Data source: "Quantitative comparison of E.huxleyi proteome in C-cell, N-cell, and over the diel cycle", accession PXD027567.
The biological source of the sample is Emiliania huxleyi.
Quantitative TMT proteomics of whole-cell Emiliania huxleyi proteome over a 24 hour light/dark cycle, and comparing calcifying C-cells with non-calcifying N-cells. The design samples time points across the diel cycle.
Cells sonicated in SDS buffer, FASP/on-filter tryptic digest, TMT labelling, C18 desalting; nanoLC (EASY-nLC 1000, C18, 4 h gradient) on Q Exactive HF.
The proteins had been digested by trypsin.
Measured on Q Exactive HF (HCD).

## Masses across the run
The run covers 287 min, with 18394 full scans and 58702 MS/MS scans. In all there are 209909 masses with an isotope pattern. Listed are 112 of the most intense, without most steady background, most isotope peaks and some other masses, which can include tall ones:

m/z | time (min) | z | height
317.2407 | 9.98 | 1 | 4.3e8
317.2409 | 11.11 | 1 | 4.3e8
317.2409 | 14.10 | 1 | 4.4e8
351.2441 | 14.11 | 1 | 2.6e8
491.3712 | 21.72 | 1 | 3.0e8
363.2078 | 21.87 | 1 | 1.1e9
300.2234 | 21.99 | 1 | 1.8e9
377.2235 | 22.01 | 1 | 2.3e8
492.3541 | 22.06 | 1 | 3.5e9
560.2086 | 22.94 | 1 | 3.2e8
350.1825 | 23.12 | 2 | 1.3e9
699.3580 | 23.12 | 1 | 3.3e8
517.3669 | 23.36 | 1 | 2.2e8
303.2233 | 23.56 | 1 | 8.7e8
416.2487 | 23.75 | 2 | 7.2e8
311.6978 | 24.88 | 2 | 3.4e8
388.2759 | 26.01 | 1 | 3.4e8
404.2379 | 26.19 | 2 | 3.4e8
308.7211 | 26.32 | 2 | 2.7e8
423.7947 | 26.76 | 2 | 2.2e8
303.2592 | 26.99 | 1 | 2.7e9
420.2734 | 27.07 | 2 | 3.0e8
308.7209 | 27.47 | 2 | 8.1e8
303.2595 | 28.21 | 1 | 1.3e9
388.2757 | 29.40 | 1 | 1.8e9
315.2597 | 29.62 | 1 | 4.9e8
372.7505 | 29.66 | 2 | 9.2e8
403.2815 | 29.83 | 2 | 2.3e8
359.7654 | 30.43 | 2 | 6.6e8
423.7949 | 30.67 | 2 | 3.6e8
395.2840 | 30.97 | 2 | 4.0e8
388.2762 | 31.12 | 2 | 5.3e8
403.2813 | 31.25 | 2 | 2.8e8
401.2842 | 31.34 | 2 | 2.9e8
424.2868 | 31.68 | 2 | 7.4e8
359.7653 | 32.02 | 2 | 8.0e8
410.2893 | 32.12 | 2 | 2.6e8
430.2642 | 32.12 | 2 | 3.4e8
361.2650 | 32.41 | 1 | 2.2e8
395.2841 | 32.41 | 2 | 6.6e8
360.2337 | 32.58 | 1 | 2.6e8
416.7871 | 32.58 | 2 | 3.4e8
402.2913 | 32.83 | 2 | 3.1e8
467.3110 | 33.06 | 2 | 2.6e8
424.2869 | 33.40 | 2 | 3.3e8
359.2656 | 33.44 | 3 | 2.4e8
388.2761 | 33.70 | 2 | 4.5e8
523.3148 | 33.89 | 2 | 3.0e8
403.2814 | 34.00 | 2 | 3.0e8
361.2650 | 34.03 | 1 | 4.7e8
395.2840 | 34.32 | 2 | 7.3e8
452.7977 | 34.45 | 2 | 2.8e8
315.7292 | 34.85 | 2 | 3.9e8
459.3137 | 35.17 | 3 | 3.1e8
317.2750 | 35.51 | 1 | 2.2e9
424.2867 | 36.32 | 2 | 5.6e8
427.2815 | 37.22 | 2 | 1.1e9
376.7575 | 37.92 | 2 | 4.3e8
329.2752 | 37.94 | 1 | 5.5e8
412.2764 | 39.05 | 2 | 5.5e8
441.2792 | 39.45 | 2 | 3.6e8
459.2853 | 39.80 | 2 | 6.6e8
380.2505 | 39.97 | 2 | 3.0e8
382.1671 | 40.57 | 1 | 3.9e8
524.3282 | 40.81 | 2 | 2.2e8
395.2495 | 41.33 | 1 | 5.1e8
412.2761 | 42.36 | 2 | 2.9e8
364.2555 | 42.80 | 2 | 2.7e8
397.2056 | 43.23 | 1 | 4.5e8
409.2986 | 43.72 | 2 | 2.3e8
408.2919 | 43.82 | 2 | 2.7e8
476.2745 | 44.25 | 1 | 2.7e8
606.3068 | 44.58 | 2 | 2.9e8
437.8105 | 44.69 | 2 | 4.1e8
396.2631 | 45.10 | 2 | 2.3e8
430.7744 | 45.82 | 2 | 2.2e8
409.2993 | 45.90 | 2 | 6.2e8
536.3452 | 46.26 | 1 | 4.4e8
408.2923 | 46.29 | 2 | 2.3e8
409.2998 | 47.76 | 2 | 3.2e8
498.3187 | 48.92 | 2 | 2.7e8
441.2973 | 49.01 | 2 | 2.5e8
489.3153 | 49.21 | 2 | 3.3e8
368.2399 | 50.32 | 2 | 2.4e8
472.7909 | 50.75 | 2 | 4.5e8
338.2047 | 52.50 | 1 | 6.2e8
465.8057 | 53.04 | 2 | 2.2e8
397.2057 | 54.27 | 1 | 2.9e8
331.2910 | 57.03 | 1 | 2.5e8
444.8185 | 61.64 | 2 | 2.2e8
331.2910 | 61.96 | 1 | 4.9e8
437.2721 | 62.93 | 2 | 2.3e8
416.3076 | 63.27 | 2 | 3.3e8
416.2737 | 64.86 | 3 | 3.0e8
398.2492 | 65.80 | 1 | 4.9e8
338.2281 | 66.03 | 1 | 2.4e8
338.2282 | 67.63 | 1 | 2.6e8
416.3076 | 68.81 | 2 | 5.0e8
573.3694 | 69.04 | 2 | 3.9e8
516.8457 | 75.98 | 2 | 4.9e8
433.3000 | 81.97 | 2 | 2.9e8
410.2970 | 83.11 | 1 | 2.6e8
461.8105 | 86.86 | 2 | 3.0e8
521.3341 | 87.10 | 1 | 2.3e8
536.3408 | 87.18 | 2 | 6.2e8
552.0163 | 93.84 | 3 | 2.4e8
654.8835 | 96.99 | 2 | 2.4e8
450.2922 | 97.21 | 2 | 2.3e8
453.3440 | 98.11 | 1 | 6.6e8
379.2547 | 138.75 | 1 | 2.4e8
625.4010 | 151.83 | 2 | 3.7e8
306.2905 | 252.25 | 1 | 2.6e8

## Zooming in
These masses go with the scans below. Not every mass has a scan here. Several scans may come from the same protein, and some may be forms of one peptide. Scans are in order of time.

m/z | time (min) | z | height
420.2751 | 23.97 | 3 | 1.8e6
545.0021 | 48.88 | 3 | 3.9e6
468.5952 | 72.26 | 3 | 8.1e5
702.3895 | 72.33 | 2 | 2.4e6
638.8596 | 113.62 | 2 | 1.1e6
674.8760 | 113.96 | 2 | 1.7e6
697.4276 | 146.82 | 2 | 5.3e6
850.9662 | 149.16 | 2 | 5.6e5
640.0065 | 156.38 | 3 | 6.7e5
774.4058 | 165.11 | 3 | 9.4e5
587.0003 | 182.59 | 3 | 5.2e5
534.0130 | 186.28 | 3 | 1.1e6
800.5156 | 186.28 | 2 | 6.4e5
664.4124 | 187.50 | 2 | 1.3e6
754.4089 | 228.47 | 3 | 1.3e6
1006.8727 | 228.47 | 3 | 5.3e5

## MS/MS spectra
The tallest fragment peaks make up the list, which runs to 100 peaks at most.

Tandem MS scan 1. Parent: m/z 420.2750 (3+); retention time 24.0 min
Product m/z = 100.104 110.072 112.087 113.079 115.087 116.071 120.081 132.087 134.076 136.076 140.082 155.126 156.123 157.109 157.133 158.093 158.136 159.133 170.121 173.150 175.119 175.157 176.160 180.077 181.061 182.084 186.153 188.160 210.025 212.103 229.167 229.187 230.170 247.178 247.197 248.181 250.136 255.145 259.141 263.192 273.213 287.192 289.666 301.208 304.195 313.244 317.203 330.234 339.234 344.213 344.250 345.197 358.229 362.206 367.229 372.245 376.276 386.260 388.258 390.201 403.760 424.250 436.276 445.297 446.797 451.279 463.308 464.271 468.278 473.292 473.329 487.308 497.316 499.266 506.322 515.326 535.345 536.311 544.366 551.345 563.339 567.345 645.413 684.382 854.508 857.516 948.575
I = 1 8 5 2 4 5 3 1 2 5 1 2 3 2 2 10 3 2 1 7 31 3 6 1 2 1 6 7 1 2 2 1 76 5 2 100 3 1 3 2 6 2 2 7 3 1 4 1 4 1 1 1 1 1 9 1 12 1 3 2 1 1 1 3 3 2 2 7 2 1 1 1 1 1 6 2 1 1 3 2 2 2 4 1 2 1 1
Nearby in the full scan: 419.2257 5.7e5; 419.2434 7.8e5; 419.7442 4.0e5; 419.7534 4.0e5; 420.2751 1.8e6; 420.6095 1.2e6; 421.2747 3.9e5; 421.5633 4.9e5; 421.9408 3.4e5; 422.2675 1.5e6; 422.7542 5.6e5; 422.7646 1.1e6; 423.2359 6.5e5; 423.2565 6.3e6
Candidates: not identified

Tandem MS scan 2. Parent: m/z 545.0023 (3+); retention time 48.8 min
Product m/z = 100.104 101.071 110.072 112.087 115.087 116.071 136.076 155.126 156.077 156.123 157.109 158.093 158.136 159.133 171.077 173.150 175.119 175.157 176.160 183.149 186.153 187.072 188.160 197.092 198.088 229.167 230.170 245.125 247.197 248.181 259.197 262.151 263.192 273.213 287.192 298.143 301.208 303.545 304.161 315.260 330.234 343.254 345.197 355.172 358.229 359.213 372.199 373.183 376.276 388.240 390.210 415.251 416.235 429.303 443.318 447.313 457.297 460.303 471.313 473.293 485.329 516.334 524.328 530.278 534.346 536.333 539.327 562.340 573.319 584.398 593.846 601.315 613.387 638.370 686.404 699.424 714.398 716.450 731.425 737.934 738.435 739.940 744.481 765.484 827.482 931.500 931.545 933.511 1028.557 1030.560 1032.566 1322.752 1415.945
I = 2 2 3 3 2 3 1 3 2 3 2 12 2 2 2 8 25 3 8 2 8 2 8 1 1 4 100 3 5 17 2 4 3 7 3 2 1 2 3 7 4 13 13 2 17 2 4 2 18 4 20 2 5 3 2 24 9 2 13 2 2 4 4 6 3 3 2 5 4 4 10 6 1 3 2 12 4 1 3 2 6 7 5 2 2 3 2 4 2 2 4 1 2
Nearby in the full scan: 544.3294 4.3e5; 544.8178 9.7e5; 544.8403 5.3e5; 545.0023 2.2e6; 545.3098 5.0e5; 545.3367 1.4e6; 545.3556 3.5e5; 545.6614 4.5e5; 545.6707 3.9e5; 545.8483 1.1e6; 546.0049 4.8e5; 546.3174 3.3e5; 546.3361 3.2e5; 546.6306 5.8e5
Candidates:
1. (tmt)-GENALK(tmt)DAK(tmt)	0.99
Protein: Keratin, type II cytoskeletal 1 (KRT1, P04264, Homo sapiens) (or a close relative), a common contaminant
Fragment matches: intact tag at 230.170, y2 at 447.313, y1 at 376.276, b7++ at 593.846, b4 at 601.315, b3 at 530.278, b2 at 416.235, y3 at 562.340, a4 at 573.319, a2 at 388.240, b5 at 714.398, b1 at 287.192, y2-H2O at 429.303, b6++ at 536.333, a5 at 686.404, a1 at 259.197, parent-NH3+++ at 539.327, y4++ at 460.303

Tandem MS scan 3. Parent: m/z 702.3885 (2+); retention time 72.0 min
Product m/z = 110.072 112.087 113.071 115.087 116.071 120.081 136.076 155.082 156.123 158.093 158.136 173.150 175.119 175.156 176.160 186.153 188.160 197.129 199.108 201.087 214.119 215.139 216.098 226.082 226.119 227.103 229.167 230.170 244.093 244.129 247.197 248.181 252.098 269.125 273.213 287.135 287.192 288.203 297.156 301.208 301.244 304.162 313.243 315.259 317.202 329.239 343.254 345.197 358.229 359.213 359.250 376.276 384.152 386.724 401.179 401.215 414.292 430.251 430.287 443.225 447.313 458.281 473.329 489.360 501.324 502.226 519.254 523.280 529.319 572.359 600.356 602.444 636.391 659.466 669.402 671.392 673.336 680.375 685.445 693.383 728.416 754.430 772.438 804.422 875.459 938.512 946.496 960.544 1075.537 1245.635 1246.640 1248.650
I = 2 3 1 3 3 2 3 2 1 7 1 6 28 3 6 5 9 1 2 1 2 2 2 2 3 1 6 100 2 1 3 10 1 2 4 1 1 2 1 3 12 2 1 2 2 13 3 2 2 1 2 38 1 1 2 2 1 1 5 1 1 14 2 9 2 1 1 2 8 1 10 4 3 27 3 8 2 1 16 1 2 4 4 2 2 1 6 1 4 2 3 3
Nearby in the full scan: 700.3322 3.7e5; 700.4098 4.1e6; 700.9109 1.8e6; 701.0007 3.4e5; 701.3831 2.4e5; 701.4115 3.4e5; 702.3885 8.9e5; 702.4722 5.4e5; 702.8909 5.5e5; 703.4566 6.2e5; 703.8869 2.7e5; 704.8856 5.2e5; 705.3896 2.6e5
Candidates:
1. (tmt)-VEAAATLTNER	0.99
Protein: K Homology domain-containing protein (EHUX00137_LOCUS10562, A0A7S3RYJ3)
Fragment matches: intact tag at 230.170, y1 at 175.119, b2 at 458.281, b1 at 329.239, a1 at 301.244, b4 at 600.356, b5 at 671.392, b3 at 529.319, y1-NH3 at 158.093, y9 at 946.496, a2 at 430.287, b6 at 772.438, y10 at 1075.537, b6-H2O at 754.430, int(AAT-H2O) at 226.119, immonium R-NH3 at 112.087, int(AAA) at 214.119, y3-NH3 at 401.179, a3 at 501.324, y7 at 804.422, y8 at 875.459, y2 at 304.162, parent-H2O++ at 693.383, y4-NH3 at 502.226, y2-NH3 at 287.135, int(AAT) at 244.129, y4 at 519.254, a4 at 572.359

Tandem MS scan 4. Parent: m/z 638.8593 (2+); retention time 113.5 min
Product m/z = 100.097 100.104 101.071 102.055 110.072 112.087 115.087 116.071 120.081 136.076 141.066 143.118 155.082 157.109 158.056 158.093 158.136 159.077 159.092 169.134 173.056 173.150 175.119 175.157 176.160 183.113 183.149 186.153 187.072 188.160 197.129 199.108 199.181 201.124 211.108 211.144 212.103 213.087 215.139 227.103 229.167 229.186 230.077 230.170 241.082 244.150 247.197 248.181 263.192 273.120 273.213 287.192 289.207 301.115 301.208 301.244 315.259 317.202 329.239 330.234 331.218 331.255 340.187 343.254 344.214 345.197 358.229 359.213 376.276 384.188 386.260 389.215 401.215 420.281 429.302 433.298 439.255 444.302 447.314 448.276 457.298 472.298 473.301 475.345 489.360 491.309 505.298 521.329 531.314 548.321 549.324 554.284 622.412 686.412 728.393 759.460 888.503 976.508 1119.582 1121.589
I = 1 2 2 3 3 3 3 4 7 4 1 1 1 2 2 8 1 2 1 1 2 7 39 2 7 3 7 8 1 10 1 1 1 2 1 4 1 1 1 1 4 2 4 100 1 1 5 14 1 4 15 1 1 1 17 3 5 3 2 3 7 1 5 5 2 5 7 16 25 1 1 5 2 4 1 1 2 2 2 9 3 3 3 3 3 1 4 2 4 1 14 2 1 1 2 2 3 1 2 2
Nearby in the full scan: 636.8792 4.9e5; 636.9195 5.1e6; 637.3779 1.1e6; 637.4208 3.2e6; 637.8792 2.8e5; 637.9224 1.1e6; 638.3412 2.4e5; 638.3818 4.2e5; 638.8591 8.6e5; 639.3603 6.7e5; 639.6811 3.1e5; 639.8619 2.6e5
Candidates:
1. (tmt)-AFTPIEVDR	0.60
2. another sequence or form	0.40
Protein: TLDc domain-containing protein (EMIHUDRAFT_469214, R1CRJ7), if the peptide is right
Fragment matches: intact tag at 230.170, y1 at 175.119, b1 at 301.208, a1 at 273.213, b3 at 549.324, b2 at 448.276, y1-NH3 at 158.093, immonium F at 120.081, int(PIE) at 340.187, y3 at 389.215, b3-H2O at 531.314, y2-NH3 at 273.120, a2 at 420.281, b6 at 888.503, immonium E at 102.055, immonium R-NH3 at 112.087, a3 at 521.329, b5 at 759.460, y6 at 728.393, y1-H2O at 157.109, int(PIEVD) at 554.284, int(PIEV) at 439.255, y8 at 976.508

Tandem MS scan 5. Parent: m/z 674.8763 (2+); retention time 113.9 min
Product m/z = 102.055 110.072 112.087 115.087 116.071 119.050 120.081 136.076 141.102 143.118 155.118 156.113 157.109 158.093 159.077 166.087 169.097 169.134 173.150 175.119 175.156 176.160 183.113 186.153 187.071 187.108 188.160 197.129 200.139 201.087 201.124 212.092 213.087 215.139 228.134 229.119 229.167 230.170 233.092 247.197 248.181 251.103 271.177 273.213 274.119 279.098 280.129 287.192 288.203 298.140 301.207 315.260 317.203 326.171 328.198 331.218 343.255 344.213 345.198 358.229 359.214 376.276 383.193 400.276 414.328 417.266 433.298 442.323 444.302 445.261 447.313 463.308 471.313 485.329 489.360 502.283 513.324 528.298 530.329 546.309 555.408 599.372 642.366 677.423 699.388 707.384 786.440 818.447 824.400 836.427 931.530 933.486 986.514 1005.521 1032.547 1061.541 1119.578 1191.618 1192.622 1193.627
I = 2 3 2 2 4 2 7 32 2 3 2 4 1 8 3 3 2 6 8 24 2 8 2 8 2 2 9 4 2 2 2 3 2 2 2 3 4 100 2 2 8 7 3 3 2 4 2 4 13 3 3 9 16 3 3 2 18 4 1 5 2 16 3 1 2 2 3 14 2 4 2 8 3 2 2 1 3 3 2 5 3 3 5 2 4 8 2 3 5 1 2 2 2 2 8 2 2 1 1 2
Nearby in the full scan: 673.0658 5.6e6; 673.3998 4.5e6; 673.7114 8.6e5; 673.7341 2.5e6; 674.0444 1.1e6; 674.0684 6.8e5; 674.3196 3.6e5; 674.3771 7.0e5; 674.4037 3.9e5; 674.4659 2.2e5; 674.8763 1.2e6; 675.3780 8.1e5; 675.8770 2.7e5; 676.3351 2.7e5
Candidates:
1. (tmt)-SPVEGFSAGLR	0.99
Protein: UBC core domain-containing protein (EHUX00137_LOCUS25360, A0A7S3SR27)
Fragment matches: intact tag at 230.170, y1 at 175.119, b1 at 317.203, y2 at 288.203, y1-NH3 at 158.093, y10 at 1032.547, y7 at 707.384, immonium F at 120.081, b4 at 642.366, b5 at 699.388, y2-NH3 at 271.177, b3 at 513.324, y3-NH3 at 328.198, int(PVE) at 326.171, int(PVEG) at 383.193, immonium E at 102.055, immonium R-NH3 at 112.087, b9 at 1061.541, a3 at 485.329, b8-H2O at 986.514, b7 at 933.486, y1-H2O at 157.109, y8 at 836.427

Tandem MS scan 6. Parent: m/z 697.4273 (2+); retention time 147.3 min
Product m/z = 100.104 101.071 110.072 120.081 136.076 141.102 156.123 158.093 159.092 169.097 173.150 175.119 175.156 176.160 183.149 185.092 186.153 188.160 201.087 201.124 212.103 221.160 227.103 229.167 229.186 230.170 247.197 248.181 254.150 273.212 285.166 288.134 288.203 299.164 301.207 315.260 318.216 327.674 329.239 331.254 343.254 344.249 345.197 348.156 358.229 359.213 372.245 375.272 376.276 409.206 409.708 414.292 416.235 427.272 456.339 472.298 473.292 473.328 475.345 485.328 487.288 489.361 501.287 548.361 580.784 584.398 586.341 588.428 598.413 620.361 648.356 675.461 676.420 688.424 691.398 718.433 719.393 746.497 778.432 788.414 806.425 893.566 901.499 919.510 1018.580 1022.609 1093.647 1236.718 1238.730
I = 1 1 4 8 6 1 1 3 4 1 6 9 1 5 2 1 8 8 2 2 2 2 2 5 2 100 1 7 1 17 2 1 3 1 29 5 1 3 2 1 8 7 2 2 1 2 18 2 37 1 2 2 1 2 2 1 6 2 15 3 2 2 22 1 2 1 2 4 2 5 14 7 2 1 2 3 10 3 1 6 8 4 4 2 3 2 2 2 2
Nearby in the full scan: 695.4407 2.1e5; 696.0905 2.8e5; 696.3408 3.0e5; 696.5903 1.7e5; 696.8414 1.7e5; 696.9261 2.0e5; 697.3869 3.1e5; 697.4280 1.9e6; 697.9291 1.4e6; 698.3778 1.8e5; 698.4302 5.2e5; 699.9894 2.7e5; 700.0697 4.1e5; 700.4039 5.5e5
Candidates:
1. (tmt)-AAEFASIVK(tmt)	0.99
Protein: fumarate hydratase (FH, R1DH42)
Fragment matches: intact tag at 230.170, y1 at 376.276, b1 at 301.207, b3 at 501.287, b2 at 372.245, a1 at 273.212, y2 at 475.345, b4 at 648.356, b5 at 719.393, b6 at 806.425, immonium F at 120.081, a2 at 344.249, y4 at 675.461, b6-H2O at 788.414, a3 at 473.292, a4 at 620.361, y3 at 588.428, y6 at 893.566, b7-H2O at 901.499, y5 at 746.497, b8 at 1018.580, b7 at 919.510, int(SI) at 201.124, y8 at 1093.647, int(AE) at 201.087, y7 at 1022.609, int(AEF) at 348.156, a5 at 691.398, a6 at 778.432, parent-H2O++ at 688.424

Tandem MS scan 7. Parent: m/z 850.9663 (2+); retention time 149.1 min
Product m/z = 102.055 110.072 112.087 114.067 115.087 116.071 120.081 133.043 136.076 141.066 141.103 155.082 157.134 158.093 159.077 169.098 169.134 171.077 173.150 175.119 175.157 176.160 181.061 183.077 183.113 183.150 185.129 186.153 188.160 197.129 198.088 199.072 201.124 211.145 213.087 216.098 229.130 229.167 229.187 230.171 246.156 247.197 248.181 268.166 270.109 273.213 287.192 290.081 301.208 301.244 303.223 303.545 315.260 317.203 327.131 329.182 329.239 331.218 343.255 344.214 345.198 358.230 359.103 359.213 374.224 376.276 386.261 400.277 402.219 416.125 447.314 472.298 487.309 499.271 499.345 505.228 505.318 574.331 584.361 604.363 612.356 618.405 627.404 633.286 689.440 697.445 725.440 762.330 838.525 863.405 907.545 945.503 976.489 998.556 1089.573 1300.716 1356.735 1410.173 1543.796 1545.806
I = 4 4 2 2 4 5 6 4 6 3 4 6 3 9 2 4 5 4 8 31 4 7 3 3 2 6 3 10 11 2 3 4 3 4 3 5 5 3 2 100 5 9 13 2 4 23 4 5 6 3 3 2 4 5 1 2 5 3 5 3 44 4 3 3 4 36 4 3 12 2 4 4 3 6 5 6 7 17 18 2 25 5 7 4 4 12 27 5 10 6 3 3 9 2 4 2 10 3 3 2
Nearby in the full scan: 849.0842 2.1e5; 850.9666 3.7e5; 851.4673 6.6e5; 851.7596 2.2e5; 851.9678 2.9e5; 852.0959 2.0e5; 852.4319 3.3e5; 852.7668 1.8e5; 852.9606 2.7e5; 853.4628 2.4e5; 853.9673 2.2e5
Candidates:
1. (tmt)-DGPLLIC(cam)ESGAIAR	0.99
Protein: Glutathione transferase (EHUX00137_LOCUS266, A0A7S3VV60)
Fragment matches: intact tag at 230.171, b1 at 345.198, y1 at 175.119, b5 at 725.440, b4 at 612.356, a4 at 584.361, y6 at 574.331, b2 at 402.219, a5 at 697.445, b6 at 838.525, y13 at 1356.735, y1-NH3 at 158.093, y9 at 976.489, b3 at 499.271, y8 at 863.405, y2-NH3 at 229.130, int(SGA) at 216.098, a1 at 317.203, y2 at 246.156, y10 at 1089.573, a2 at 374.224, immonium E at 102.055, immonium C(cam) at 133.043, int(SGA-H2O) at 198.088, immonium R-NH3 at 112.087, b7 at 998.556, int(GPL) at 268.166, int(SGAI) at 329.182

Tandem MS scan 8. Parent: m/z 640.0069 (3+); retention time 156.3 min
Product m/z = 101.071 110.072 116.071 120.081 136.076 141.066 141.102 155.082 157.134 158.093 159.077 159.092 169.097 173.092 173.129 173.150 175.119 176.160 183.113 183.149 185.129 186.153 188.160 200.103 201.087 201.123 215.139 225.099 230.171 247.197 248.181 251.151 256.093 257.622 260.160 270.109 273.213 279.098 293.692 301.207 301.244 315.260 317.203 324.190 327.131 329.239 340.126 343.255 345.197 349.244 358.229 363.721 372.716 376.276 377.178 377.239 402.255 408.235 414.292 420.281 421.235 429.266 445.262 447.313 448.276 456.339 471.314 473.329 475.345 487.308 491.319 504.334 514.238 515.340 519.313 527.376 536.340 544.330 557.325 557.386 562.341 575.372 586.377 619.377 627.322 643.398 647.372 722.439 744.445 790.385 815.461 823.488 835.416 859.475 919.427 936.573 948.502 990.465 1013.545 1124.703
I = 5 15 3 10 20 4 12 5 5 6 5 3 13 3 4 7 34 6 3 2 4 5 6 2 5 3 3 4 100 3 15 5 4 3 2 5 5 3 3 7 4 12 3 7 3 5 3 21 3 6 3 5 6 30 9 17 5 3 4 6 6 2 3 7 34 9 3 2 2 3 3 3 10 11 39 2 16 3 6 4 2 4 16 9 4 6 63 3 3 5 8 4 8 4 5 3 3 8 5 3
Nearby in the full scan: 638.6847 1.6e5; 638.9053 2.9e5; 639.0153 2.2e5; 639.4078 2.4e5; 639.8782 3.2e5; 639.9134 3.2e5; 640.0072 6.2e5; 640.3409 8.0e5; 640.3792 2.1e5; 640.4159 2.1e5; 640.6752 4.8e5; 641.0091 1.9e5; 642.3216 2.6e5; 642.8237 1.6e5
Candidates:
1. (tmt)-FAAQPAIAEYLHSDR	0.99
Protein: Glutathione transferase (EHUX00137_LOCUS266, A0A7S3VV60)
Fragment matches: intact tag at 230.171, b4 at 647.372, b3 at 519.313, y1 at 175.119, b2 at 448.276, immonium Y at 136.076, b1 at 377.239, immonium H at 110.072, immonium F at 120.081, y4 at 514.238, y3 at 377.178, a4 at 619.377, y8 at 990.465, b6 at 815.461, y1-NH3 at 158.093, a2 at 420.281, a1 at 349.244, immonium Q at 101.071, y7 at 919.427, y6 at 790.385, y5 at 627.322, a3 at 491.319, y4++ at 257.622, int(HSD) at 340.126

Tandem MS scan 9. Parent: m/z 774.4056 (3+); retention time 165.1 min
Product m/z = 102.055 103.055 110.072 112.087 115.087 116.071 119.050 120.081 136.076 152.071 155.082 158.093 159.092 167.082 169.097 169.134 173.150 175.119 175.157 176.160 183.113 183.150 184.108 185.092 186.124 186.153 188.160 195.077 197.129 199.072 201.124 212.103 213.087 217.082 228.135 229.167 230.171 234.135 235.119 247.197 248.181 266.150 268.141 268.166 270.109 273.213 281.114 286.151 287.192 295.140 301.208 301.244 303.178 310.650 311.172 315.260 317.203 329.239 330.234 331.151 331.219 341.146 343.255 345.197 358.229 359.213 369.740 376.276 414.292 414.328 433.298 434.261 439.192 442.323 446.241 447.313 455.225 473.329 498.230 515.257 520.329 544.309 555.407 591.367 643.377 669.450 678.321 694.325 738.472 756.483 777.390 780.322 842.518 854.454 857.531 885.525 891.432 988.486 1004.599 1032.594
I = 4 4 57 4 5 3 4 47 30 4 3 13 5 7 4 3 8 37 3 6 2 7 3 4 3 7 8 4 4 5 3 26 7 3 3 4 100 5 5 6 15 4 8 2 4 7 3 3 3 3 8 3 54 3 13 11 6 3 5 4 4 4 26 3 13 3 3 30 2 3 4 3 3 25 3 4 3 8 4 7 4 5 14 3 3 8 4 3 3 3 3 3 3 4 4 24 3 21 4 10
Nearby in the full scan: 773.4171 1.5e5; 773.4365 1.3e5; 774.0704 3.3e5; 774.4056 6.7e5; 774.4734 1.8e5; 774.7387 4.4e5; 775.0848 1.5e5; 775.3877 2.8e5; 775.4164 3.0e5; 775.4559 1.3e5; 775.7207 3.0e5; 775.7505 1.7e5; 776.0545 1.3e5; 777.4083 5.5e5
Candidates:
1. (tmt)-LVINSEFYHPNVYPDGAR as its M+1 isotope	0.99
Protein: UBC core domain-containing protein (EHUX00137_LOCUS25360, A0A7S3SR27)
Fragment matches: intact tag at 230.171, immonium H at 110.072, y3 at 303.178, immonium F at 120.081, y1 at 175.119, immonium Y at 136.076, b1 at 343.255, int(PN) at 212.103, b2 at 442.323, b6 at 885.525, y9 at 988.486, b3 at 555.407, y1-NH3 at 158.093, int(PNV) at 311.172, a1 at 315.260, b7 at 1032.594, b4 at 669.450, y5 at 515.257, int(PD) at 213.087, int(SE-H2O) at 199.072, int(HP) at 235.119, int(PDG) at 270.109, y5-NH3 at 498.230, int(PD-CO) at 185.092, a7 at 1004.599, int(PDGA) at 341.146, immonium E at 102.055, y6-NH3++ at 331.151, y6 at 678.321, a6 at 857.531, immonium R-NH3 at 112.087, y3-NH3 at 286.151, b5 at 756.483, y7 at 777.390, a2 at 414.328, int(SE) at 217.082, y8 at 891.432, b5-H2O at 738.472, int(IN) at 228.135, int(PN-CO) at 184.108

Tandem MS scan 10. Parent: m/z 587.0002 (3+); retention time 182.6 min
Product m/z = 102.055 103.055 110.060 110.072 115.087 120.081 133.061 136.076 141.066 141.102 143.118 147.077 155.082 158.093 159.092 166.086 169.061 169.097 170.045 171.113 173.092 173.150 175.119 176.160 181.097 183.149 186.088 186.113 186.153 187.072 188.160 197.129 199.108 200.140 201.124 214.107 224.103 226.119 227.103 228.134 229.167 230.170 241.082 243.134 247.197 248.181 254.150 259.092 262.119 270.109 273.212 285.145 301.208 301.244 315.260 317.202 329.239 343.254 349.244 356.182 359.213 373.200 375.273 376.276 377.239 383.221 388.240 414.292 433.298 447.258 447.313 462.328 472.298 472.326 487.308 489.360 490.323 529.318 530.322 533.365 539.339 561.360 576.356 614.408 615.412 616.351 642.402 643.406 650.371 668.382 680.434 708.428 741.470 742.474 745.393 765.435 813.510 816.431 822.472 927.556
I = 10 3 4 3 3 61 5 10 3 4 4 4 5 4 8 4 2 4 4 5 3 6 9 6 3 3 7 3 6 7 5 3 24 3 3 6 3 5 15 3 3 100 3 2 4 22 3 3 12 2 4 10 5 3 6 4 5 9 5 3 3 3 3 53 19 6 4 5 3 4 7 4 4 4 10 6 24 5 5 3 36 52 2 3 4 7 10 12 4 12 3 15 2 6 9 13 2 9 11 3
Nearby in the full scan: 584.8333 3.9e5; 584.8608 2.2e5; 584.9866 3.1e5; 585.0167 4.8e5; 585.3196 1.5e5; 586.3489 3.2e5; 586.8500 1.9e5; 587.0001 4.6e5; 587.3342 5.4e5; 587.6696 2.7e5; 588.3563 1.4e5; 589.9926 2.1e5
Candidates:
1. (tmt)-FLAFNATPEYK(tmt)	0.99
Protein: Uncharacterized protein (EHUX00137_LOCUS17949, A0A7S3WDG4)
Fragment matches: intact tag at 230.170, immonium F at 120.081, y1 at 376.276, b3 at 561.360, y2 at 539.339, b2 at 490.323, b1 at 377.239, b4 at 708.428, y4 at 765.435, y3 at 668.382, b5 at 822.472, immonium Y at 136.076, immonium E at 102.055, y4++ at 383.221, a1 at 349.244, a2 at 462.328, y3-H2O at 650.371, a4 at 680.434, a3 at 533.365

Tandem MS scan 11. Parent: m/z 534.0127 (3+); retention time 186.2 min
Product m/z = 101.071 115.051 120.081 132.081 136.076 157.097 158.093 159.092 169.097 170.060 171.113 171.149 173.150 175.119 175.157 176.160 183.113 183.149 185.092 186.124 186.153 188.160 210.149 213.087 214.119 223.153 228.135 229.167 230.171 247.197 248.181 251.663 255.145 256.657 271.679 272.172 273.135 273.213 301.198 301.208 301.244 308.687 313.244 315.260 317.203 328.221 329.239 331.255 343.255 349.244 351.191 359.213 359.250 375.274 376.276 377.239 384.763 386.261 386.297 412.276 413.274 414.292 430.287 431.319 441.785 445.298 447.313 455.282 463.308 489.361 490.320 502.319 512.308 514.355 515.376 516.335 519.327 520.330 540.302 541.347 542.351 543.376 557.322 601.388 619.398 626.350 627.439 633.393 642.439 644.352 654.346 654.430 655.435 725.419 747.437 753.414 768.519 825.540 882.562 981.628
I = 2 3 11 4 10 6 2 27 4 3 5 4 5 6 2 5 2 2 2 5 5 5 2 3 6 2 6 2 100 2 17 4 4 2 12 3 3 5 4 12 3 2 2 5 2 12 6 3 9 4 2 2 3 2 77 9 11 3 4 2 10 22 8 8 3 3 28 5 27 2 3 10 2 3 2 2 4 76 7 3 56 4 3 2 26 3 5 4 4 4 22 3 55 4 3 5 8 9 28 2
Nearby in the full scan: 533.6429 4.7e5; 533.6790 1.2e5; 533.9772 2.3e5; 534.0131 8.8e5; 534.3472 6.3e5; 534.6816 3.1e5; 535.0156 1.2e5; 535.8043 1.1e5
Candidates:
1. (tmt)-AIQLLGGVVGSK(tmt)	0.99
Protein: fumarate hydratase (FH, R1DH42)
Fragment matches: intact tag at 230.171, y1 at 376.276, y3 at 520.330, b3 at 542.351, b4 at 655.435, b7 at 882.562, y2 at 463.308, y4 at 619.398, b2 at 414.292, b1 at 301.208, y3-H2O at 502.319, b6 at 825.540, b5 at 768.519, int(GV) at 157.097, int(LGG) at 228.135, int(GGV) at 214.119, a1 at 273.213, int(LG) at 171.113, a4 at 627.439, a2 at 386.297, y4-H2O++ at 301.198, y3-H2O++ at 251.663, a3 at 514.355, y2-H2O at 445.298, y1-NH3 at 359.250, int(GG) at 115.051, y4-H2O at 601.388, y2-H2O++ at 223.153, b8 at 981.628, immonium Q at 101.071

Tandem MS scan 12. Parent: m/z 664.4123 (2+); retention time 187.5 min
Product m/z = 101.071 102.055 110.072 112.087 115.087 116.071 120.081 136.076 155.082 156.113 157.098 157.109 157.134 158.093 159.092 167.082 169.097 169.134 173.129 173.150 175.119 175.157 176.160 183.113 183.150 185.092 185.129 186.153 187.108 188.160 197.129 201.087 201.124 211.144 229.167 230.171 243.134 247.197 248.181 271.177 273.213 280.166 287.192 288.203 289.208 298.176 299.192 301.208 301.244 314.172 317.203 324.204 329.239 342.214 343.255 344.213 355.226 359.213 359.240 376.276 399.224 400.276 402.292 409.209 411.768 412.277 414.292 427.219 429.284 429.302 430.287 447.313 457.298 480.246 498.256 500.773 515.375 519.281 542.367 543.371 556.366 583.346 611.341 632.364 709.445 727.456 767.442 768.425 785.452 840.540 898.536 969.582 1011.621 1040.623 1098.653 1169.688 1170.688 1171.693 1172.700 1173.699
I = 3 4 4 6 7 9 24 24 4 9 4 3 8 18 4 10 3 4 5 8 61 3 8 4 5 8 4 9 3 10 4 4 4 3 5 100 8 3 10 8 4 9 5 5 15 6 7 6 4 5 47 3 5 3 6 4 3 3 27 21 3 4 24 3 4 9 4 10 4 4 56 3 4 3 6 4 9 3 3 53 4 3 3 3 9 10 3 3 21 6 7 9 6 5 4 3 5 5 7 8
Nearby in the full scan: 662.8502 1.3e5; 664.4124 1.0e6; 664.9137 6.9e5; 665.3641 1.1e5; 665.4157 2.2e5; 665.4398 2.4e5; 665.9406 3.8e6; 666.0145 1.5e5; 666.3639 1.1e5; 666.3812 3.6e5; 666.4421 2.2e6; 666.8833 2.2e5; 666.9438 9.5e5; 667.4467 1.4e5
Candidates:
1. (tmt)-SLLPSLEALR	0.99
Protein: fumarate hydratase (FH, R1DH42)
Fragment matches: intact tag at 230.171, y1 at 175.119, b2 at 430.287, b3 at 543.371, b1 at 317.203, y3 at 359.240, a2 at 402.292, y7 at 785.452, y1-NH3 at 158.093, a1 at 289.208, int(PSLE) at 427.219, b5 at 727.456, int(PS-H2O) at 167.082, b2-H2O at 412.277, b5-H2O at 709.445, b7 at 969.582, int(LPS-H2O) at 280.166, a3 at 515.375, int(AL-CO) at 157.134, y2-NH3 at 271.177, int(LE) at 243.134, int(PS) at 185.092, y8 at 898.536, int(LPS) at 298.176, b6 at 840.540, int(PSLEA) at 498.256, immonium R-NH3 at 112.087, y9 at 1011.621, y2 at 288.203, int(SL-CO) at 173.129, int(LP-CO) at 183.150, int(LEA) at 314.172, b8 at 1040.623, immonium E at 102.055, int(AL) at 185.129, int(SL) at 201.124, int(EA) at 201.087, int(PS-CO) at 157.098, int(SL-H2O) at 183.113, int(PSLEAL) at 611.341, int(LP) at 211.144, y1-H2O at 157.109, y3-NH3 at 342.214, y7-H2O at 767.442, y7-NH3 at 768.425

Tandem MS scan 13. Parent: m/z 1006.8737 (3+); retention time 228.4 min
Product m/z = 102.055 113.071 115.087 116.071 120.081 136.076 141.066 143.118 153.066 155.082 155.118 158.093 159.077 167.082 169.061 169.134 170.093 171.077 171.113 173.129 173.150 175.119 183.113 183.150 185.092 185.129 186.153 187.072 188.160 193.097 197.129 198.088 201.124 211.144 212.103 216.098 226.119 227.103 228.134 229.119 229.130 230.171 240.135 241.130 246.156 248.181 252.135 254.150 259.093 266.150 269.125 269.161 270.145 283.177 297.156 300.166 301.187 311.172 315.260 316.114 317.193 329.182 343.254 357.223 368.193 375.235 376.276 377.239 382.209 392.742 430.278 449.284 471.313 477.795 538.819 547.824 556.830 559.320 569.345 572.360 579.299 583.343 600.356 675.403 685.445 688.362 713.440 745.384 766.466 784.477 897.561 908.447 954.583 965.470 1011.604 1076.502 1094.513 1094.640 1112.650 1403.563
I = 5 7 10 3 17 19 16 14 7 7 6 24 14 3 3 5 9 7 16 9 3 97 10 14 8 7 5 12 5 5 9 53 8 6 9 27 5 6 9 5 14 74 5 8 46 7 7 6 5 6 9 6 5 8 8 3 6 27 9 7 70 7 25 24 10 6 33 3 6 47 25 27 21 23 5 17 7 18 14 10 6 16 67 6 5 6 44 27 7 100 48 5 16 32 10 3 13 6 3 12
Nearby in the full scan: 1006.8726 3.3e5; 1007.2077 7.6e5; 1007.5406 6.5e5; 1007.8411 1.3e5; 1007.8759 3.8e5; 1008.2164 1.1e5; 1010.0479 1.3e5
Candidates:
1. (tmt)-LQELALGGTAVGTGLNTVEGYGEEIAAR	0.99
Protein: fumarate hydratase (FH, R1DH42)
Fragment matches: b5 at 784.477, y1 at 175.119, intact tag at 230.171, y3 at 317.193, b3 at 600.356, int(NT-H2O) at 198.088, b6 at 897.561, y2 at 246.156, b4 at 713.440, y9 at 965.470, int(LNT-H2O) at 311.172, int(NT) at 216.098, y7 at 745.384, b1 at 343.254, y4 at 430.278, y1-NH3 at 158.093, b2 at 471.313, immonium Y at 136.076, y5 at 559.320, int(LG) at 171.113, int(GT-H2O) at 141.066, b7 at 954.583, int(LG-CO) at 143.118, int(GT) at 159.077, y2-NH3 at 229.130, y10 at 1094.513, int(EG) at 187.072, a3 at 572.360, b8 at 1011.604, int(TV-H2O) at 183.113, int(TV-CO) at 173.129, int(LN) at 228.134, a1 at 315.260, int(TV) at 201.124, int(LA) at 185.129, b5-H2O at 766.466, int(GEE) at 316.114, int(LNT) at 329.182, y6 at 688.362, b9-H2O at 1094.640, a4 at 685.445, y8 at 908.447, int(EE) at 259.093, int(VE) at 229.119, immonium E at 102.055, y3-NH3 at 300.166, b9 at 1112.650, y10-H2O at 1076.502, int(EG-H2O) at 169.061

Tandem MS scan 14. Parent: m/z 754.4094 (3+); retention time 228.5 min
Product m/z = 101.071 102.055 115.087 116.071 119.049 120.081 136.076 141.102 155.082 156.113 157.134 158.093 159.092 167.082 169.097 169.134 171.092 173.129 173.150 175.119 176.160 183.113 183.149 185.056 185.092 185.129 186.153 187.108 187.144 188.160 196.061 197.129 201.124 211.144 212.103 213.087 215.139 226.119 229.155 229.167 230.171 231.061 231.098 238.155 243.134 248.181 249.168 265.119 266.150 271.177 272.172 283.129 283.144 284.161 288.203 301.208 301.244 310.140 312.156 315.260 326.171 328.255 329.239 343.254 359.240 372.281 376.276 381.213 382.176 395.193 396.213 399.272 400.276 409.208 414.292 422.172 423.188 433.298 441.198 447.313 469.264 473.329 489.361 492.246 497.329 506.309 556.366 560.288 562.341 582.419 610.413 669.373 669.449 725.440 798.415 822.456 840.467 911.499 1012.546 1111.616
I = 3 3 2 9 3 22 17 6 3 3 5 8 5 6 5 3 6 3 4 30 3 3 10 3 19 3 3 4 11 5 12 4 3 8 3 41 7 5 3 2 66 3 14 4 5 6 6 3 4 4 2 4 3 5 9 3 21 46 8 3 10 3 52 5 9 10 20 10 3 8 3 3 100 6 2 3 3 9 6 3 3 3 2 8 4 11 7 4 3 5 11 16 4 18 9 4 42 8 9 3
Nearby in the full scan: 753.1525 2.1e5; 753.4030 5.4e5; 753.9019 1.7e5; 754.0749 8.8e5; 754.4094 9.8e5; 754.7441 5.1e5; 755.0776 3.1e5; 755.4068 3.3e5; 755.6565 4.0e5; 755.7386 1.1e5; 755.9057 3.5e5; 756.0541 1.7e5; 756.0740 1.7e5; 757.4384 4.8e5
Candidates:
1. (tmt)-VAPLDDPPDVTLEYFALR as its M+1 isotope	0.99
Protein: Glutathione transferase (EHUX00137_LOCUS266, A0A7S3VV60)
Fragment matches: b2 at 400.276, intact tag at 230.171, b1 at 329.239, int(DPP) at 310.140, b6 at 840.467, int(DP) at 213.087, y1 at 175.119, immonium F at 120.081, a1 at 301.244, int(DP-CO) at 185.092, b5 at 725.440, immonium Y at 136.076, y5 at 669.373, b4 at 610.413, int(TL-CO) at 187.144, y4 at 506.309, int(PL-CO) at 183.149, int(PLD) at 326.171, a2 at 372.281, y8 at 1012.546, y3 at 359.240, y2 at 288.203, y6 at 798.415, y1-NH3 at 158.093, int(PDV) at 312.156, y7 at 911.499, int(PL) at 211.144, int(TL) at 215.139, int(PPDV) at 409.208, int(PLDD) at 441.198, int(AP-CO) at 141.102, int(LE) at 243.134, a4 at 582.419, int(AP) at 169.097, int(AL-CO) at 157.134, int(TL-H2O) at 197.129, y2-NH3 at 271.177, b3 at 497.329, b6-H2O at 822.456, int(VT) at 201.124, int(YFA) at 382.176, y9 at 1111.616, int(DD) at 231.061, int(VT-H2O) at 183.113, immonium E at 102.055, int(AL) at 185.129, int(VT-CO) at 173.129

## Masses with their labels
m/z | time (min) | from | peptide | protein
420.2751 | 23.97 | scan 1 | not assigned | -
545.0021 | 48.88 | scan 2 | (tmt)-GENALK(tmt)DAK(tmt) | KRT1 of Homo sapiens (or a close relative), a contaminant
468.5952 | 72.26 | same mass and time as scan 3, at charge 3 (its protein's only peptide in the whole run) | (tmt)-VEAAATLTNER | K Homology domain-containing protein (A0A7S3RYJ3) (rests on one peptide)
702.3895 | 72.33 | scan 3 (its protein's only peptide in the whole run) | (tmt)-VEAAATLTNER | K Homology domain-containing protein (A0A7S3RYJ3) (rests on one peptide)
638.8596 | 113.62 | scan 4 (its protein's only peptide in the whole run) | (tmt)-AFTPIEVDR (uncertain) | TLDc domain-containing protein (R1CRJ7), if the peptide is right (rests on one peptide)
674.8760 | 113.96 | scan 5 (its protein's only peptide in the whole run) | (tmt)-SPVEGFSAGLR | UBC core domain-containing protein (A0A7S3SR27) (rests on one peptide)
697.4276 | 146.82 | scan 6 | (tmt)-AAEFASIVK(tmt) | fumarate hydratase (R1DH42)
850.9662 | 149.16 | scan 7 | (tmt)-DGPLLIC(cam)ESGAIAR | Glutathione transferase (A0A7S3VV60)
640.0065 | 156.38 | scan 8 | (tmt)-FAAQPAIAEYLHSDR | Glutathione transferase (A0A7S3VV60)
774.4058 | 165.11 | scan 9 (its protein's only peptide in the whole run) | (tmt)-LVINSEFYHPNVYPDGAR as its M+1 isotope | UBC core domain-containing protein (A0A7S3SR27) (rests on one peptide)
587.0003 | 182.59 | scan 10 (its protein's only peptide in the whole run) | (tmt)-FLAFNATPEYK(tmt) | Uncharacterized protein (A0A7S3WDG4) (rests on one peptide)
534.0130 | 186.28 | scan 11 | (tmt)-AIQLLGGVVGSK(tmt) | fumarate hydratase (R1DH42)
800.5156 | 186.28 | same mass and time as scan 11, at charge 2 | (tmt)-AIQLLGGVVGSK(tmt) | fumarate hydratase (R1DH42)
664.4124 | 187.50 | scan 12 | (tmt)-SLLPSLEALR | fumarate hydratase (R1DH42)
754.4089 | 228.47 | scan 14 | (tmt)-VAPLDDPPDVTLEYFALR as its M+1 isotope | Glutathione transferase (A0A7S3VV60)
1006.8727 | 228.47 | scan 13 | (tmt)-LQELALGGTAVGTGLNTVEGYGEEIAAR | fumarate hydratase (R1DH42)

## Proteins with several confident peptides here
- Scans 5 and 9: 2 peptides of UBC core domain-containing protein (EHUX00137_LOCUS25360, A0A7S3SR27). These scans cover residues 69-79 and 121-138 of its 192 residues.
- Scans 6, 11, 12 and 13: 4 peptides of fumarate hydratase (FH, R1DH42). These scans cover residues 111-122, 151-160, 167-175 and 214-241 of its 443 residues.
- Scans 7, 8 and 14: 3 peptides of Glutathione transferase (EHUX00137_LOCUS266, A0A7S3VV60). These scans cover residues 55-72, 114-127 and 230-244 of its 284 residues.